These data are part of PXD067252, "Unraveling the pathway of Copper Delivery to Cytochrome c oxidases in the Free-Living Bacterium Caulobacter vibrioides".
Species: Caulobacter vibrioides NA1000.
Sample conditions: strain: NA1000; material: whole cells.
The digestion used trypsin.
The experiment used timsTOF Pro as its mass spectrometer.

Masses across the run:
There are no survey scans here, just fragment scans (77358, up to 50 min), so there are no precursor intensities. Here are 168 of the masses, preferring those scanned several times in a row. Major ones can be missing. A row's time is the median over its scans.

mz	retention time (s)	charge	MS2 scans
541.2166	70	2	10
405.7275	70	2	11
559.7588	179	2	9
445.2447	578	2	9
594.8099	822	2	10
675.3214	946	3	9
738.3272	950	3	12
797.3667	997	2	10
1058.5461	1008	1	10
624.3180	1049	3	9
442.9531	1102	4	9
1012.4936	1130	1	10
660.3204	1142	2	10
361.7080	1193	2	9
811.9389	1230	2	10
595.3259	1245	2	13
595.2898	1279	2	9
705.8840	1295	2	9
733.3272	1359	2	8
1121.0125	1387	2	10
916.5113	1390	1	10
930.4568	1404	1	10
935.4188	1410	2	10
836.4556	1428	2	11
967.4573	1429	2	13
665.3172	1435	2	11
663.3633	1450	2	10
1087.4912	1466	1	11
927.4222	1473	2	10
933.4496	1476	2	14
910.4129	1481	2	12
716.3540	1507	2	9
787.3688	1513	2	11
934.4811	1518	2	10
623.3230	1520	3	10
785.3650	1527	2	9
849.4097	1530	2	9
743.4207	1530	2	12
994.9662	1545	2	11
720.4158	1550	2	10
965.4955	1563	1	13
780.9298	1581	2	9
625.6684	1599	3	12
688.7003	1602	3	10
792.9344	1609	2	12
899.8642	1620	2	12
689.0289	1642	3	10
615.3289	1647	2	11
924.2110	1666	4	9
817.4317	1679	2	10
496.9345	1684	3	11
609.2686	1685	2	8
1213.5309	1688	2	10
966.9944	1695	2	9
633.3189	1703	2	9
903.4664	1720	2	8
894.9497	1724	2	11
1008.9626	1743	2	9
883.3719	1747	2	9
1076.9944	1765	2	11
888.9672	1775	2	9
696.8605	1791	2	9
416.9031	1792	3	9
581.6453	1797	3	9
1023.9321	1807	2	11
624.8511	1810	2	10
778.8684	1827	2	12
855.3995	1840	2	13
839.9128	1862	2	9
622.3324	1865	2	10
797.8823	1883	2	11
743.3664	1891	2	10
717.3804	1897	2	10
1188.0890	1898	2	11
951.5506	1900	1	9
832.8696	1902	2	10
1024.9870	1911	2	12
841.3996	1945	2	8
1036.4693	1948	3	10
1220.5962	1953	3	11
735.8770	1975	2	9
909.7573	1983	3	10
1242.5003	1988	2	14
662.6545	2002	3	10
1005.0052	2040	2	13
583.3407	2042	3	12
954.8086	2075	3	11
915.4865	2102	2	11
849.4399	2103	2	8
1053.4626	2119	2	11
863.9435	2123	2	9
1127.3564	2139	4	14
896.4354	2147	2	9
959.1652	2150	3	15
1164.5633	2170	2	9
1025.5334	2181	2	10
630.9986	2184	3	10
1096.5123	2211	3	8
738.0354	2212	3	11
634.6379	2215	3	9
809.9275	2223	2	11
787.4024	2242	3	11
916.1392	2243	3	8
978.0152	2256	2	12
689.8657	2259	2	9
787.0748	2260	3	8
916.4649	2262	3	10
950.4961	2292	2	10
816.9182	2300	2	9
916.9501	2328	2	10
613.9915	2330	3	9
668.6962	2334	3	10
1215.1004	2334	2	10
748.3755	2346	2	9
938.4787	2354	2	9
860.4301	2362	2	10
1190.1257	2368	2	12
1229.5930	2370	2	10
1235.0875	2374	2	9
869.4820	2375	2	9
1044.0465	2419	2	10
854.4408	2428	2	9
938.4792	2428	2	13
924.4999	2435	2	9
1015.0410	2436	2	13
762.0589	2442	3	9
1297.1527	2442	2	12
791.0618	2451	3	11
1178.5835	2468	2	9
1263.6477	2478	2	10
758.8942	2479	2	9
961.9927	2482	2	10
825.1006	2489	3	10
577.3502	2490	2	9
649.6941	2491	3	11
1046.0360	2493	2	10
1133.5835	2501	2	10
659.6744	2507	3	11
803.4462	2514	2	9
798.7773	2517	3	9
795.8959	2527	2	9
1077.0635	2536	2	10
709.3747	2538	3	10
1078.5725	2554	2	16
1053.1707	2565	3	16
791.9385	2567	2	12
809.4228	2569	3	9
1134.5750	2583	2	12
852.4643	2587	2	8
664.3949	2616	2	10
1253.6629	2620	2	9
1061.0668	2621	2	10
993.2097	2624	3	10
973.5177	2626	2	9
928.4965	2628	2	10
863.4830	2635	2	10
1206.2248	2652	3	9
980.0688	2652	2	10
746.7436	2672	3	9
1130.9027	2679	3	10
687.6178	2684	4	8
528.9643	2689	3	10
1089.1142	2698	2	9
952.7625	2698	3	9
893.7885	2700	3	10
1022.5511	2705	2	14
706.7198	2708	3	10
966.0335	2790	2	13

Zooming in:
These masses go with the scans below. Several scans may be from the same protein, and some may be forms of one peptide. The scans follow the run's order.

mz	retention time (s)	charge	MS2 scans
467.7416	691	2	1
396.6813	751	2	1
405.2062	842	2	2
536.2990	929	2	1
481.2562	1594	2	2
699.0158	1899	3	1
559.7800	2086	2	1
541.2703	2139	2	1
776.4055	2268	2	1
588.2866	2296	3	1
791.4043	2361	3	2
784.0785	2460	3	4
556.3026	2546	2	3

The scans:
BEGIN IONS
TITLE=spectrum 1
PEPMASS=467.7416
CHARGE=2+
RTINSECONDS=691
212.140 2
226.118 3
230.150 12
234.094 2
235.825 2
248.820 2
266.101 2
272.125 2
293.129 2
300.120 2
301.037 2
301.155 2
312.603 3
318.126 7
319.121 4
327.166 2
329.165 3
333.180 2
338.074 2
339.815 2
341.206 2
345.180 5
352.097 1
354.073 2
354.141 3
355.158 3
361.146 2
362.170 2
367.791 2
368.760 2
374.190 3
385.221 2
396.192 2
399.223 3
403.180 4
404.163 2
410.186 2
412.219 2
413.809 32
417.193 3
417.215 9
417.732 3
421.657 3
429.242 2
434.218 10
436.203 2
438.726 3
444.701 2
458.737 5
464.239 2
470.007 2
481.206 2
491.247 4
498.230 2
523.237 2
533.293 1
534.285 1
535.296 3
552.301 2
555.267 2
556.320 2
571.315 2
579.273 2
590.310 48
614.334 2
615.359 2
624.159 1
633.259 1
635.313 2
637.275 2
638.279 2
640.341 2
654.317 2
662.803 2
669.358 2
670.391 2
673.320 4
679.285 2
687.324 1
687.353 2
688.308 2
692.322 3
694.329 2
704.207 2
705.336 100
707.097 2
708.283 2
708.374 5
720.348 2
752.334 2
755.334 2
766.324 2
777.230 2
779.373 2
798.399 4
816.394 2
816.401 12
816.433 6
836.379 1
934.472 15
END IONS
Proposed sequence: TKDGVVC[Carbamidomethyl]R - 99%
Source protein: Ribosome maturation factor RimM (rimM, Q9A2B4)
Peak annotations: 434.218 [y3]; 533.293 [y4]; 590.310 [y5]; 705.336 [y6]; 417.215 [y7++]; 230.150 [b2]; 345.180 [b3]; 318.126 [y2-NH3]; 417.193 [y3-NH3]; 687.324 [y6-H2O]; 688.308 [y6-NH3]; 816.401 [y7-NH3]; 212.140 [b2-H2O]; 327.166 [b3-H2O]; 458.737 [p-H2O++]; 272.125 [DGV internal]

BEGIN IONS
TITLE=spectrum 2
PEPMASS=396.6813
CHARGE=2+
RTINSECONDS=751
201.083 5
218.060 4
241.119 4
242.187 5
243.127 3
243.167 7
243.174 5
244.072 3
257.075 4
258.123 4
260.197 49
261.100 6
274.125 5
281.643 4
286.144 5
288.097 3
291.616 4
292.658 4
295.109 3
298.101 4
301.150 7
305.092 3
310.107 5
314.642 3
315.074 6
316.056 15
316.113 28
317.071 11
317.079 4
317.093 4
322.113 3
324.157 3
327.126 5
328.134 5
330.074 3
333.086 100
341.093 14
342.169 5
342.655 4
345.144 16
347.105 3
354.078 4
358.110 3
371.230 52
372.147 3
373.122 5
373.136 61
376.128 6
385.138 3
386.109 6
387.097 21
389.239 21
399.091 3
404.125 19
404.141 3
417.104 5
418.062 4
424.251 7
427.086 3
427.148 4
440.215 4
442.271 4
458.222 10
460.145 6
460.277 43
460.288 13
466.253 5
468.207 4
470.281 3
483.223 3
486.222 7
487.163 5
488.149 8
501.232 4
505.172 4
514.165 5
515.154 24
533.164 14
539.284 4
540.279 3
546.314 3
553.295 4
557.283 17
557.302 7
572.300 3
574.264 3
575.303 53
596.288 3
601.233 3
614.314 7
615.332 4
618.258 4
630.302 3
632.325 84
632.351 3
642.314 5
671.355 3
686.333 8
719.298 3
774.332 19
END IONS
Proposed sequence: C[Carbamidomethyl]GDAEIK - 99%
Source protein: Lysozyme inhibitor LprI-like N-terminal domain-containing protein (CCNA_03089, A0A0H3CBD6)
Peak annotations: 260.197 [y2]; 389.239 [y3]; 460.277 [y4]; 575.303 [y5]; 632.325 [y6]; 218.060 [b2]; 333.086 [b3]; 404.125 [b4]; 533.164 [b5]; 242.187 [y2-H2O]; 371.230 [y3-H2O]; 442.271 [y4-H2O]; 614.314 [y6-H2O]; 315.074 [b3-H2O]; 386.109 [b4-H2O]; 515.154 [b5-H2O]; 305.092 [a3]; 376.128 [a4]; 505.172 [a5]; 298.101 [DAE-H2O internal]; 316.113 [DAE internal]; 373.136 [GDAE internal]

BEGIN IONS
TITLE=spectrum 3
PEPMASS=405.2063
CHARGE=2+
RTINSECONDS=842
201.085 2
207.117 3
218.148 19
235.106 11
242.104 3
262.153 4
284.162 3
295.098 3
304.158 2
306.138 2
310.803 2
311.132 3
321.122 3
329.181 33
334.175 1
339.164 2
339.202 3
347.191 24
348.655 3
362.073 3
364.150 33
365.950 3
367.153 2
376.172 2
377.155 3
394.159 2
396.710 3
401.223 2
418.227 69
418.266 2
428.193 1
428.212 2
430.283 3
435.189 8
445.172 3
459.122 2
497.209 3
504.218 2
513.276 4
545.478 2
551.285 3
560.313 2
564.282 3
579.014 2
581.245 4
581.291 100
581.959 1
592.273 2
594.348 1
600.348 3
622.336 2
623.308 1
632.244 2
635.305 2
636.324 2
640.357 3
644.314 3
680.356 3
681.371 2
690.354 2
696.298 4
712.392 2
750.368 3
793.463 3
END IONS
Proposed sequence: EVYAEAK - 98%
Source protein: UPF0335 protein CCNA_03428 (CCNA_03428, B8H4R9)
Peak annotations: 218.148 [y2]; 347.191 [y3]; 418.227 [y4]; 581.291 [y5]; 680.356 [y6]; 329.181 [y3-H2O]; 201.085 [AE internal]; 235.106 [YA internal]; 334.175 [VYA internal]; 364.150 [YAE internal]

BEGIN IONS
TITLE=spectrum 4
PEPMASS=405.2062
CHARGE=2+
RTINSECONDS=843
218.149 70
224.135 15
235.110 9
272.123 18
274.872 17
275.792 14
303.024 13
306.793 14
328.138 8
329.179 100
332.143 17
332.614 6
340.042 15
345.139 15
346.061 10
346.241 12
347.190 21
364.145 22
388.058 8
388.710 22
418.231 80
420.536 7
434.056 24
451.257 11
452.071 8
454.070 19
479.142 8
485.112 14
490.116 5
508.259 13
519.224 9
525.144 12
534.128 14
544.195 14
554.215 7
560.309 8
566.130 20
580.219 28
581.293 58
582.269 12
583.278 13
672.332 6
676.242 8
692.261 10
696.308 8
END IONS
Same precursor as scan 3 and at about the same time. Shared peaks include that scan's y2, y3, y4 and y5.
Proposed sequence: EVYAEAK - 95%
Source protein: UPF0335 protein CCNA_03428 (CCNA_03428, B8H4R9)
Peak annotations: 218.149 [y2]; 347.190 [y3]; 418.231 [y4]; 581.293 [y5]; 329.179 [y3-H2O]; 272.123 [AEA internal]

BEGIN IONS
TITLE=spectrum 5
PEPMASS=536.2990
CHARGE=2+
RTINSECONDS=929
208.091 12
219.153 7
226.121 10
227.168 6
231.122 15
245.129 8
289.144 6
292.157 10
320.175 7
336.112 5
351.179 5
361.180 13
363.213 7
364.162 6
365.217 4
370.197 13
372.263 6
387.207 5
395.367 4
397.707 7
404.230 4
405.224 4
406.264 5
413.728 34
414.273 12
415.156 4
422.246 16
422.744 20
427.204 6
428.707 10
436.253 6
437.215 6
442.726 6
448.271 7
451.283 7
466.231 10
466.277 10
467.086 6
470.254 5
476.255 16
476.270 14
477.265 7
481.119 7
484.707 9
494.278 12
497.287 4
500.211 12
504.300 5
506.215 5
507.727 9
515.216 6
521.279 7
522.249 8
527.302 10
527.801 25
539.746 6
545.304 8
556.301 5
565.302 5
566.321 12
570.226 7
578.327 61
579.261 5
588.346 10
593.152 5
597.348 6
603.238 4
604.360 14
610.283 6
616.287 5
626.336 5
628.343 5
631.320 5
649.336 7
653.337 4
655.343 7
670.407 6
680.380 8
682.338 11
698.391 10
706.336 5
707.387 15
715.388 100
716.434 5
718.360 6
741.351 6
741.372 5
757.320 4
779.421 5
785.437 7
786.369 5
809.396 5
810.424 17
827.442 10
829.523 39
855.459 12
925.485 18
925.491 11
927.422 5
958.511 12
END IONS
Proposed sequence: LDKHAAAFAK - 99%
Source protein: 2OG-Fe(II) oxygenase-related protein (CCNA_02972, A0A0H3CBX2)
Peak annotations: 365.217 [y3]; 436.253 [y4]; 578.327 [y6]; 715.388 [y7]; 422.246 [y8++]; 958.511 [y9]; 494.278 [b4]; 565.302 [b5]; 707.387 [b7]; 925.491 [b9]; 413.728 [y8-NH3++]; 476.255 [b4-H2O]; 466.277 [a4]; 527.302 [p-H2O++]; 351.179 [HAAA internal]

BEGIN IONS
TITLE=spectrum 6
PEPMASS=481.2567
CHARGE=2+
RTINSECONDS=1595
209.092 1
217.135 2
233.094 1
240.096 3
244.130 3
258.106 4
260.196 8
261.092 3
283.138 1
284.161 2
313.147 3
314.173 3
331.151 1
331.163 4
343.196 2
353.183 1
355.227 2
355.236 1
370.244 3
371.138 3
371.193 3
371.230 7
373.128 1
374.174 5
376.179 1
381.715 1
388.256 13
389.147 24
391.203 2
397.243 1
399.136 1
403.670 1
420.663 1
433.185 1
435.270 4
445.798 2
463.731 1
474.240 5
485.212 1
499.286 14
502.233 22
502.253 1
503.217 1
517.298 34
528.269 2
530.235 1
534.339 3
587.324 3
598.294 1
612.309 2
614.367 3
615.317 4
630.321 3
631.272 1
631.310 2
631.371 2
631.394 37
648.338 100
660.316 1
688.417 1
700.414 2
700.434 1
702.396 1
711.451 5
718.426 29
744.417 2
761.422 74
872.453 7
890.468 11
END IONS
Proposed sequence: AEIMEQIK - 99%
Source protein: UPF0335 protein CCNA_03428 (CCNA_03428, B8H4R9)
Peak annotations: 260.196 [y2]; 388.256 [y3]; 517.298 [y4]; 648.338 [y5]; 761.422 [y6]; 890.468 [y7]; 314.173 [b3]; 370.244 [y3-H2O]; 371.230 [y3-NH3]; 499.286 [y4-H2O]; 630.321 [y5-H2O]; 631.310 [y5-NH3]; 872.453 [y7-H2O]; 233.094 [ME-CO internal]; 240.096 [EQ-H2O internal]; 258.106 [EQ internal]; 261.092 [ME internal]; 353.183 [EQI-H2O internal]; 371.138 [MEQ-H2O internal]; 371.193 [EQI internal]; 374.174 [EIM internal]; 389.147 [MEQ internal]; 502.233 [IMEQ internal]; 503.217 [EIME internal]

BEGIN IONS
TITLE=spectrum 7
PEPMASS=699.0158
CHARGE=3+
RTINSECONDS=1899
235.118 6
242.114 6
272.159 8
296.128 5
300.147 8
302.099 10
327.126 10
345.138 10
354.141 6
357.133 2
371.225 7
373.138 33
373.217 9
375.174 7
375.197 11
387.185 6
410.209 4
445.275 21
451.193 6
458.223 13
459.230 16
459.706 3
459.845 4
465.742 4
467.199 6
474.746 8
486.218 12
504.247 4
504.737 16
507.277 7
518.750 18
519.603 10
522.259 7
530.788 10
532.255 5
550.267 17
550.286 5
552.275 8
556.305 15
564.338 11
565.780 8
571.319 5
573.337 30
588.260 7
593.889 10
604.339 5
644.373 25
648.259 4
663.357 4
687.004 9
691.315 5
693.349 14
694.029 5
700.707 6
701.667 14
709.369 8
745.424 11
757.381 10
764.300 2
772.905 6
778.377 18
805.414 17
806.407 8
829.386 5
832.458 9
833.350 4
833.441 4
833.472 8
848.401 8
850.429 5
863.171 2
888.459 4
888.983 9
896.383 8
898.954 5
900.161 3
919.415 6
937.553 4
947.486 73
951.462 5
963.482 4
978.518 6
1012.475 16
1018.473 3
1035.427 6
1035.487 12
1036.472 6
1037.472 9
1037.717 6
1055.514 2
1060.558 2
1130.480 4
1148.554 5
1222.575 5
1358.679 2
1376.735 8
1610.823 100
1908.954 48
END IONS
Proposed sequence: ADDAIPHTDVLN[Deamidated]STAQGQLK - 98%
Source protein: UPF0335 protein CCNA_03428 (CCNA_03428, B8H4R9)
Peak annotations: 445.275 [y4]; 573.337 [y5]; 644.373 [y6]; 745.424 [y7]; 373.217 [y7++]; 832.458 [y8]; 947.486 [y9]; 1060.558 [y10]; 530.788 [y10++]; 805.414 [y15++]; 1908.954 [y18]; 302.099 [b3]; 373.138 [b4]; 486.218 [b5]; 1035.487 [b10]; 1148.554 [b11]; 371.225 [y3-NH3]; 556.305 [y5-NH3]; 571.319 [y11-H2O++]; 1358.679 [y13-NH3]; 888.459 [y17-H2O++]; 459.706 [b9-H2O++]; 565.780 [b11-H2O++]; 345.138 [a4]; 458.223 [a5]; 693.349 [p-NH3+++]; 354.141 [HTD internal]; 451.193 [PHTD internal]; 550.267 [PHTDV internal]

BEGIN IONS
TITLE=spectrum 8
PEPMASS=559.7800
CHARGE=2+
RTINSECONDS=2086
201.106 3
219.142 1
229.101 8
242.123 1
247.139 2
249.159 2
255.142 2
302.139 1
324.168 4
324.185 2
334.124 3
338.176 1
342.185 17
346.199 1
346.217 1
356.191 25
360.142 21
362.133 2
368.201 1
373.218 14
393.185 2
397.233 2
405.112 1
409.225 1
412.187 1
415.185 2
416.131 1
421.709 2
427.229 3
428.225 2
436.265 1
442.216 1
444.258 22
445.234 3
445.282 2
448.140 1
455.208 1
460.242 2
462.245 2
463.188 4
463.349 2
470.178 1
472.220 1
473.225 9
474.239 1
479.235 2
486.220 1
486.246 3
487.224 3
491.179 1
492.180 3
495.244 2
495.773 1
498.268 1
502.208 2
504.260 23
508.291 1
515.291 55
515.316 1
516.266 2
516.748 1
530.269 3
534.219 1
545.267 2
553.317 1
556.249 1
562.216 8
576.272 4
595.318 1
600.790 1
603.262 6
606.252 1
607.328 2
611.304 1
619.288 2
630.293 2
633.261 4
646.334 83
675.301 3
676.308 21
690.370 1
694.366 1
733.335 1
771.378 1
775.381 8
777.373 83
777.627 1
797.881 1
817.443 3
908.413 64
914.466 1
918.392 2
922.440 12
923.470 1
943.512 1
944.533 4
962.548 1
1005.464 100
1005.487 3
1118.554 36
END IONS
Proposed sequence: LPMMMAAPTR - 99%
Source protein: 2OG-Fe(II) oxygenase-related protein (CCNA_02972, A0A0H3CBX2)
Peak annotations: 373.218 [y3]; 444.258 [y4]; 515.291 [y5]; 646.334 [y6]; 777.373 [y7]; 908.413 [y8]; 1005.464 [y9]; 342.185 [b3]; 473.225 [b4]; 675.301 [b6]; 356.191 [y3-NH3]; 427.229 [y4-NH3]; 498.268 [y5-NH3]; 324.168 [b3-H2O]; 455.208 [b4-H2O]; 1118.554 [p]; 201.106 [PM-CO internal]; 229.101 [PM internal]; 334.124 [MMA internal]; 360.142 [PMM internal]; 491.179 [PMMM internal]; 562.216 [PMMMA internal]

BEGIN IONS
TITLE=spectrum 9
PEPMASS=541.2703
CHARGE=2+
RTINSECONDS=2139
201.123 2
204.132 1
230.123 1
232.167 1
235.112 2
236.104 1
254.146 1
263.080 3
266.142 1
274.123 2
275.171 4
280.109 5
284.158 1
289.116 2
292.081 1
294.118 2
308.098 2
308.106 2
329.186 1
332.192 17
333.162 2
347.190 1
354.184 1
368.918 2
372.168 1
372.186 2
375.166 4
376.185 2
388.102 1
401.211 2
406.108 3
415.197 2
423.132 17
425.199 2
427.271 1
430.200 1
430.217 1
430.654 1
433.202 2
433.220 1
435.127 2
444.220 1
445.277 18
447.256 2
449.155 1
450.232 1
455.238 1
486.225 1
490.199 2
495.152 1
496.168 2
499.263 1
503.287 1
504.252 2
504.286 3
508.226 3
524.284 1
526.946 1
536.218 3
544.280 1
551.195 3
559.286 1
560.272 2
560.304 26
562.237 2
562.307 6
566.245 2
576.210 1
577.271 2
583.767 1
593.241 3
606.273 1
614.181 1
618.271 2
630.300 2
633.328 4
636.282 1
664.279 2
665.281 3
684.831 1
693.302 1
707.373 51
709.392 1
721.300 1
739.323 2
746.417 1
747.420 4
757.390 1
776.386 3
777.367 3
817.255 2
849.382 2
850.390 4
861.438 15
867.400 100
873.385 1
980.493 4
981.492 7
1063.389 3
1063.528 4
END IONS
Proposed sequence: TLC[Carbamidomethyl]FDLGAGK - 99%
Source protein: 2OG-Fe(II) oxygenase-related protein (CCNA_02972, A0A0H3CBX2)
Peak annotations: 204.132 [y2]; 275.171 [y3]; 332.192 [y4]; 445.277 [y5]; 560.304 [y6]; 707.373 [y7]; 354.184 [y7++]; 867.400 [y8]; 980.493 [y9]; 375.166 [b3]; 849.382 [y8-H2O]; 425.199 [y8-H2O++]; 274.123 [LC[Carbamidomethyl] internal]; 280.109 [C[Carbamidomethyl]F-CO internal]; 308.106 [C[Carbamidomethyl]F internal]; 376.185 [FDL internal]; 423.132 [C[Carbamidomethyl]FD internal]; 536.218 [LC[Carbamidomethyl]FD internal]

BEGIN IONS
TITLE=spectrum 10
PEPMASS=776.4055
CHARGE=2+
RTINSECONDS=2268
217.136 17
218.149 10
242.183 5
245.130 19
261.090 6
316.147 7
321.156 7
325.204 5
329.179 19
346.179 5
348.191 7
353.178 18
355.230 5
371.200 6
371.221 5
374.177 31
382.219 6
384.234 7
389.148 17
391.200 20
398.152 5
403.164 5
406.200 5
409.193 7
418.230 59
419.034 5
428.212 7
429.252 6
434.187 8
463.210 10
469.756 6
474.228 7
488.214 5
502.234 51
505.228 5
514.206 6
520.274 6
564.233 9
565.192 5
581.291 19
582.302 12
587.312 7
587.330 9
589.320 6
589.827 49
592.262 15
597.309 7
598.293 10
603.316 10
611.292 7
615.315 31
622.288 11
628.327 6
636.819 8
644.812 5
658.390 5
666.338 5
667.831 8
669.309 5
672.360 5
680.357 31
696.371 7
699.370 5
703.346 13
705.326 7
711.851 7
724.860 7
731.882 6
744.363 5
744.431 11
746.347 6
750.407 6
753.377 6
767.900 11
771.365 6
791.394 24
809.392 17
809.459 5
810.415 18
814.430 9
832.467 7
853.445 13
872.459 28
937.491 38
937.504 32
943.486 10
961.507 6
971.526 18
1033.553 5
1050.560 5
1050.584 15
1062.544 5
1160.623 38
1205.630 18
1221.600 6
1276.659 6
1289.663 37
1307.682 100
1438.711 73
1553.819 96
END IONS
Against scan 3, this peptide measures about 742.40 Da heavier. The peaks in common include scan 3's y2, y4, y5 and y6.
Proposed sequence: IMEQIKEVYAEAK - 99%
Source protein: UPF0335 protein CCNA_03428 (CCNA_03428, B8H4R9)
Peak annotations: 218.149 [y2]; 418.230 [y4]; 581.291 [y5]; 680.357 [y6]; 809.392 [y7]; 937.504 [y8]; 1050.584 [y9]; 589.827 [y10++]; 1307.682 [y11]; 1438.711 [y12]; 245.130 [b2]; 374.177 [b3]; 502.234 [b4]; 615.315 [b5]; 872.459 [b7]; 971.526 [b8]; 1205.630 [b10]; 603.316 [b10++]; 667.831 [b11++]; 703.346 [b12++]; 329.179 [y3-H2O]; 791.394 [y7-H2O]; 1033.553 [y9-NH3]; 1160.623 [y10-H2O]; 1289.663 [y11-H2O]; 597.309 [b5-H2O]; 598.293 [b5-NH3]; 428.212 [b7-NH3++]; 217.136 [a2]; 346.179 [a3]; 767.900 [p-NH3++]; 261.090 [ME internal]; 389.148 [MEQ internal]; 520.274 [KEVY internal]

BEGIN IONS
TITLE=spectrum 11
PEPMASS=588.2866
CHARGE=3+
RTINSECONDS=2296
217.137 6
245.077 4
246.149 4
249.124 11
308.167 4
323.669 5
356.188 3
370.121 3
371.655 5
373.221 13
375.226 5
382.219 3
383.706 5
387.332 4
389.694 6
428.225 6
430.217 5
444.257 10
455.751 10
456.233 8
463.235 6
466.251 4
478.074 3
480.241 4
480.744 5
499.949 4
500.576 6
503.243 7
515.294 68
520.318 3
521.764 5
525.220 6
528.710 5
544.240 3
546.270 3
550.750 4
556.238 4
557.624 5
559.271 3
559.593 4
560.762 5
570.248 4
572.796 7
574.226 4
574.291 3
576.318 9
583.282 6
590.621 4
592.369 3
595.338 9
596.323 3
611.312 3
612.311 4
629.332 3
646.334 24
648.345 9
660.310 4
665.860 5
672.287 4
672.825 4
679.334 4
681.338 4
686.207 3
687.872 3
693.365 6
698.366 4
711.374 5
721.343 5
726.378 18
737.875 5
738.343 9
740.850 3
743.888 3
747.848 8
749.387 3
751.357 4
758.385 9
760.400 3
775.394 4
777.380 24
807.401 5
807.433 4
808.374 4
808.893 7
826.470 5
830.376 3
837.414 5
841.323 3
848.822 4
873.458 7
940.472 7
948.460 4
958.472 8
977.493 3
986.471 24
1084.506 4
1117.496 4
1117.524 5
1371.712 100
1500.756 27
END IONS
Compared with scan 8, the neutral mass is about 644.29 Da heavier. The peaks in common include scan 8's y3, y4, y5, y6 and y7. Shifted by that mass: that scan's b3 to 986.471 (b8 here), b4 to 1117.524 (b9 here).
Proposed sequence: FEDPRLPMMMAAPTR - 99%
Source protein: 2OG-Fe(II) oxygenase-related protein (CCNA_02972, A0A0H3CBX2)
Peak annotations: 373.221 [y3]; 444.257 [y4]; 515.294 [y5]; 646.334 [y6]; 323.669 [y6++]; 777.380 [y7]; 503.243 [y9++]; 1371.712 [y12]; 758.385 [b6]; 428.225 [b7++]; 986.471 [b8]; 1117.524 [b9]; 559.271 [b9++]; 660.310 [b11++]; 356.188 [y3-NH3]; 837.414 [b7-H2O]; 550.750 [b9-NH3++]; 249.124 [a2]; 245.077 [ED internal]; 595.338 [PRLPM internal]; 726.378 [PRLPMM internal]

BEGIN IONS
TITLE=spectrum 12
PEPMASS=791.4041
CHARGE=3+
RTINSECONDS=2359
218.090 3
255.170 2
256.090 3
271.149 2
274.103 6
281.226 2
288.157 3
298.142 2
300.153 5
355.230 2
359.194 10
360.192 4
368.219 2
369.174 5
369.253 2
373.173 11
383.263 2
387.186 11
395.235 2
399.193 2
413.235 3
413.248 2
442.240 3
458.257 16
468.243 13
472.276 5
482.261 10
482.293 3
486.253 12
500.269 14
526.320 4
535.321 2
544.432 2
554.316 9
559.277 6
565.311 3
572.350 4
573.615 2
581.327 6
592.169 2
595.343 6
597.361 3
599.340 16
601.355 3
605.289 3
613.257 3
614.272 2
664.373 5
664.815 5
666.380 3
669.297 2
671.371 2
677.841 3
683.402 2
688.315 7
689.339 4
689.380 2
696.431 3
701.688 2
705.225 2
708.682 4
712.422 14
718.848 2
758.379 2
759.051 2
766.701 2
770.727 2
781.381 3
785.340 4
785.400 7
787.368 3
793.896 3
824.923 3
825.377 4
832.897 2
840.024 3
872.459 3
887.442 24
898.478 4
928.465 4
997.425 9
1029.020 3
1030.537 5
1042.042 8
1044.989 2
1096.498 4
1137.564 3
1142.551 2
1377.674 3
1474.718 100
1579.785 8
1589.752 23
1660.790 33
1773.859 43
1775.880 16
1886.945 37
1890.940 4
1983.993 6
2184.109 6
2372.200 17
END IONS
Proposed sequence: VSEGLILADPPALVGDHEGPEEK - 99%
Source protein: Ribosome maturation factor RimM (rimM, Q9A2B4)
Peak annotations: 559.277 [y5]; 688.315 [y6]; 825.377 [y7]; 997.425 [y9]; 1096.498 [y10]; 605.289 [y11++]; 1377.674 [y13]; 689.339 [y13++]; 1474.718 [y14]; 1589.752 [y15]; 1660.790 [y16]; 1773.859 [y17]; 887.442 [y17++]; 1886.945 [y18]; 1029.020 [y20++]; 758.379 [y22+++]; 373.173 [b4]; 486.253 [b5]; 599.340 [b6]; 712.422 [b7]; 898.478 [b9]; 387.186 [y3-H2O]; 298.142 [b3-H2O]; 468.243 [b5-H2O]; 581.327 [b6-H2O]; 288.157 [a3]; 785.400 [p-H2O+++]; 2372.200 [p]; 274.103 [SEG internal]; 535.321 [PPALVG internal]

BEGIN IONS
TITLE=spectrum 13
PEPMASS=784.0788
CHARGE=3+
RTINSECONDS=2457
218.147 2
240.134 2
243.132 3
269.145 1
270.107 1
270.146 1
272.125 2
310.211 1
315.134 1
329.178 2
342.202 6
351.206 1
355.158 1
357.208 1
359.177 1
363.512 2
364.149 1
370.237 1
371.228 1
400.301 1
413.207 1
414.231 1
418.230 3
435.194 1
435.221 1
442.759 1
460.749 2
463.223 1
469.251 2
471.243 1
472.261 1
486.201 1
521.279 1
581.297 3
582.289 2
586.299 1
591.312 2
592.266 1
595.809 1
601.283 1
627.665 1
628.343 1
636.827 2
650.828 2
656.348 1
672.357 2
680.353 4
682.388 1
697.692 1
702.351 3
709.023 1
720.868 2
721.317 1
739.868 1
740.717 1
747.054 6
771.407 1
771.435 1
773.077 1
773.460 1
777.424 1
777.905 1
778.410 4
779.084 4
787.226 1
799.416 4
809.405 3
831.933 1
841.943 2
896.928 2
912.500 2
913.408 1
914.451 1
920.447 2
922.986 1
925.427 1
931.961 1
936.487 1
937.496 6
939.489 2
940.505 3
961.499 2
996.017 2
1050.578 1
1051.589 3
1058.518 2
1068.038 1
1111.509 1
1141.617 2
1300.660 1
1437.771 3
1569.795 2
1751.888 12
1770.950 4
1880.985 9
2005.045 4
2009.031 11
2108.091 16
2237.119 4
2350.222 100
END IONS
Against scan 10, the neutral mass is about 798.42 Da heavier. Shared peaks include that scan's y2, y4, y5, y6, y7, y8 and y9. Moved by the same mass: scan 10's b4 to 1300.660 (b11 here), y12 to 2237.119 (y19 here).
Proposed sequence: LEVEKAEIMEQIKEVYAEAK - 99%
Source protein: UPF0335 protein CCNA_03428 (CCNA_03428, B8H4R9)
Peak annotations: 218.147 [y2]; 418.230 [y4]; 581.297 [y5]; 680.353 [y6]; 809.405 [y7]; 937.496 [y8]; 469.251 [y8++]; 1050.578 [y9]; 1751.888 [y15]; 940.505 [y16++]; 2009.031 [y17]; 2108.091 [y18]; 2237.119 [y19]; 243.132 [b2]; 342.202 [b3]; 471.243 [b4]; 799.416 [b7]; 912.500 [b8]; 1300.660 [b11]; 650.828 [b11++]; 771.407 [b13++]; 329.178 [y3-H2O]; 460.749 [y8-NH3++]; 831.933 [y14-H2O++]; 996.017 [y17-H2O++]; 1058.518 [b18-NH3++]; 778.410 [p-NH3+++]; 2350.222 [p]; 272.125 [AEA internal]; 364.149 [YAE internal]; 371.228 [IKE internal]

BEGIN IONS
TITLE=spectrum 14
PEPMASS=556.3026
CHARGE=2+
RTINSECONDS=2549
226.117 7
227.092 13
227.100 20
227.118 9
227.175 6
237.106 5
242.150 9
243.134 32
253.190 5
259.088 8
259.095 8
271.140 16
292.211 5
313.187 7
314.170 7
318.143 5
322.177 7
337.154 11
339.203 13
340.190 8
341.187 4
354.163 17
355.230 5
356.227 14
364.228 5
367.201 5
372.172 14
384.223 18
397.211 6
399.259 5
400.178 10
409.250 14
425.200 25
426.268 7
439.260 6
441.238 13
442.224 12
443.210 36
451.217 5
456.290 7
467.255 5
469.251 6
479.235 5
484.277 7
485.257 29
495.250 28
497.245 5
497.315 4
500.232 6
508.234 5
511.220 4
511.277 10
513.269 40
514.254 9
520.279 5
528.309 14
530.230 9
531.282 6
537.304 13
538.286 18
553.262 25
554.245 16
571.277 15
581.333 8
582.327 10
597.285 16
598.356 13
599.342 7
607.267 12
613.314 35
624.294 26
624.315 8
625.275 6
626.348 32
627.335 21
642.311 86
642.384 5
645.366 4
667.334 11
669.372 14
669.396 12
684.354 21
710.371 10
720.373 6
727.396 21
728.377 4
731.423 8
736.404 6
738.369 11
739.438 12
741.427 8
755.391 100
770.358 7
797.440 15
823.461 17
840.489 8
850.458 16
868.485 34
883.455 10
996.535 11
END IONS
Proposed sequence: AQALEELLQP - 99%
Source protein: Lysozyme inhibitor LprI-like N-terminal domain-containing protein (CCNA_03089, A0A0H3CBD6)
Peak annotations: 599.342 [y5]; 728.377 [y6]; 271.140 [b3]; 384.223 [b4]; 513.269 [b5]; 642.311 [b6]; 755.391 [b7]; 868.485 [b8]; 996.535 [b9]; 226.117 [y2-H2O]; 227.100 [y2-NH3]; 339.203 [y3-H2O]; 340.190 [y3-NH3]; 581.333 [y5-H2O]; 710.371 [y6-H2O]; 823.461 [y7-H2O]; 367.201 [b4-NH3]; 495.250 [b5-H2O]; 624.294 [b6-H2O]; 625.275 [b6-NH3]; 738.369 [b7-NH3]; 850.458 [b8-H2O]; 356.227 [a4]; 727.396 [a7]; 840.489 [a8]; 313.187 [QAL internal]; 314.170 [ALE internal]; 484.277 [ELLQ internal]

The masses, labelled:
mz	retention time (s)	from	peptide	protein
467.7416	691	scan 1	TKDGVVC[Carbamidomethyl]R	rimM
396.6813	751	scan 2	C[Carbamidomethyl]GDAEIK	Lysozyme inhibitor LprI-like N-terminal domain-containing protein (A0A0H3CBD6)
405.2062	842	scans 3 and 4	EVYAEAK	CCNA_03428
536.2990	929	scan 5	LDKHAAAFAK	2OG-Fe(II) oxygenase-related protein (A0A0H3CBX2)
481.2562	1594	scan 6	AEIMEQIK	CCNA_03428
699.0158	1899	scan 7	ADDAIPHTDVLN[Deamidated]STAQGQLK	CCNA_03428
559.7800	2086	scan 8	LPMMMAAPTR	2OG-Fe(II) oxygenase-related protein (A0A0H3CBX2)
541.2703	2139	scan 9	TLC[Carbamidomethyl]FDLGAGK	2OG-Fe(II) oxygenase-related protein (A0A0H3CBX2)
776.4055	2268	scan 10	IMEQIKEVYAEAK	CCNA_03428
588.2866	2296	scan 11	FEDPRLPMMMAAPTR	2OG-Fe(II) oxygenase-related protein (A0A0H3CBX2)
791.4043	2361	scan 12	VSEGLILADPPALVGDHEGPEEK	rimM
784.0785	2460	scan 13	LEVEKAEIMEQIKEVYAEAK	CCNA_03428
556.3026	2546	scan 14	AQALEELLQP	Lysozyme inhibitor LprI-like N-terminal domain-containing protein (A0A0H3CBD6)

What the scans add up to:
- Scans 1 and 12: 2 peptides of Ribosome maturation factor RimM (rimM, Q9A2B4). These scans cover residues 60-67 and 159-181 of its 193 residues.
- Scans 2 and 14: 2 peptides of Lysozyme inhibitor LprI-like N-terminal domain-containing protein (CCNA_03089, A0A0H3CBD6). These scans cover residues 52-58 and 128-137 of its 137 residues.
- Scans 3, 4, 6, 7, 10 and 13: 5 peptides of UPF0335 protein CCNA_03428 (CCNA_03428, B8H4R9). These scans cover residues 2-21 and 30-49 of its 89 residues.
- Scans 5, 8, 9 and 11: 4 peptides of 2OG-Fe(II) oxygenase-related protein (CCNA_02972, A0A0H3CBX2). These scans cover residues 78-97 and 141-155 of its 206 residues.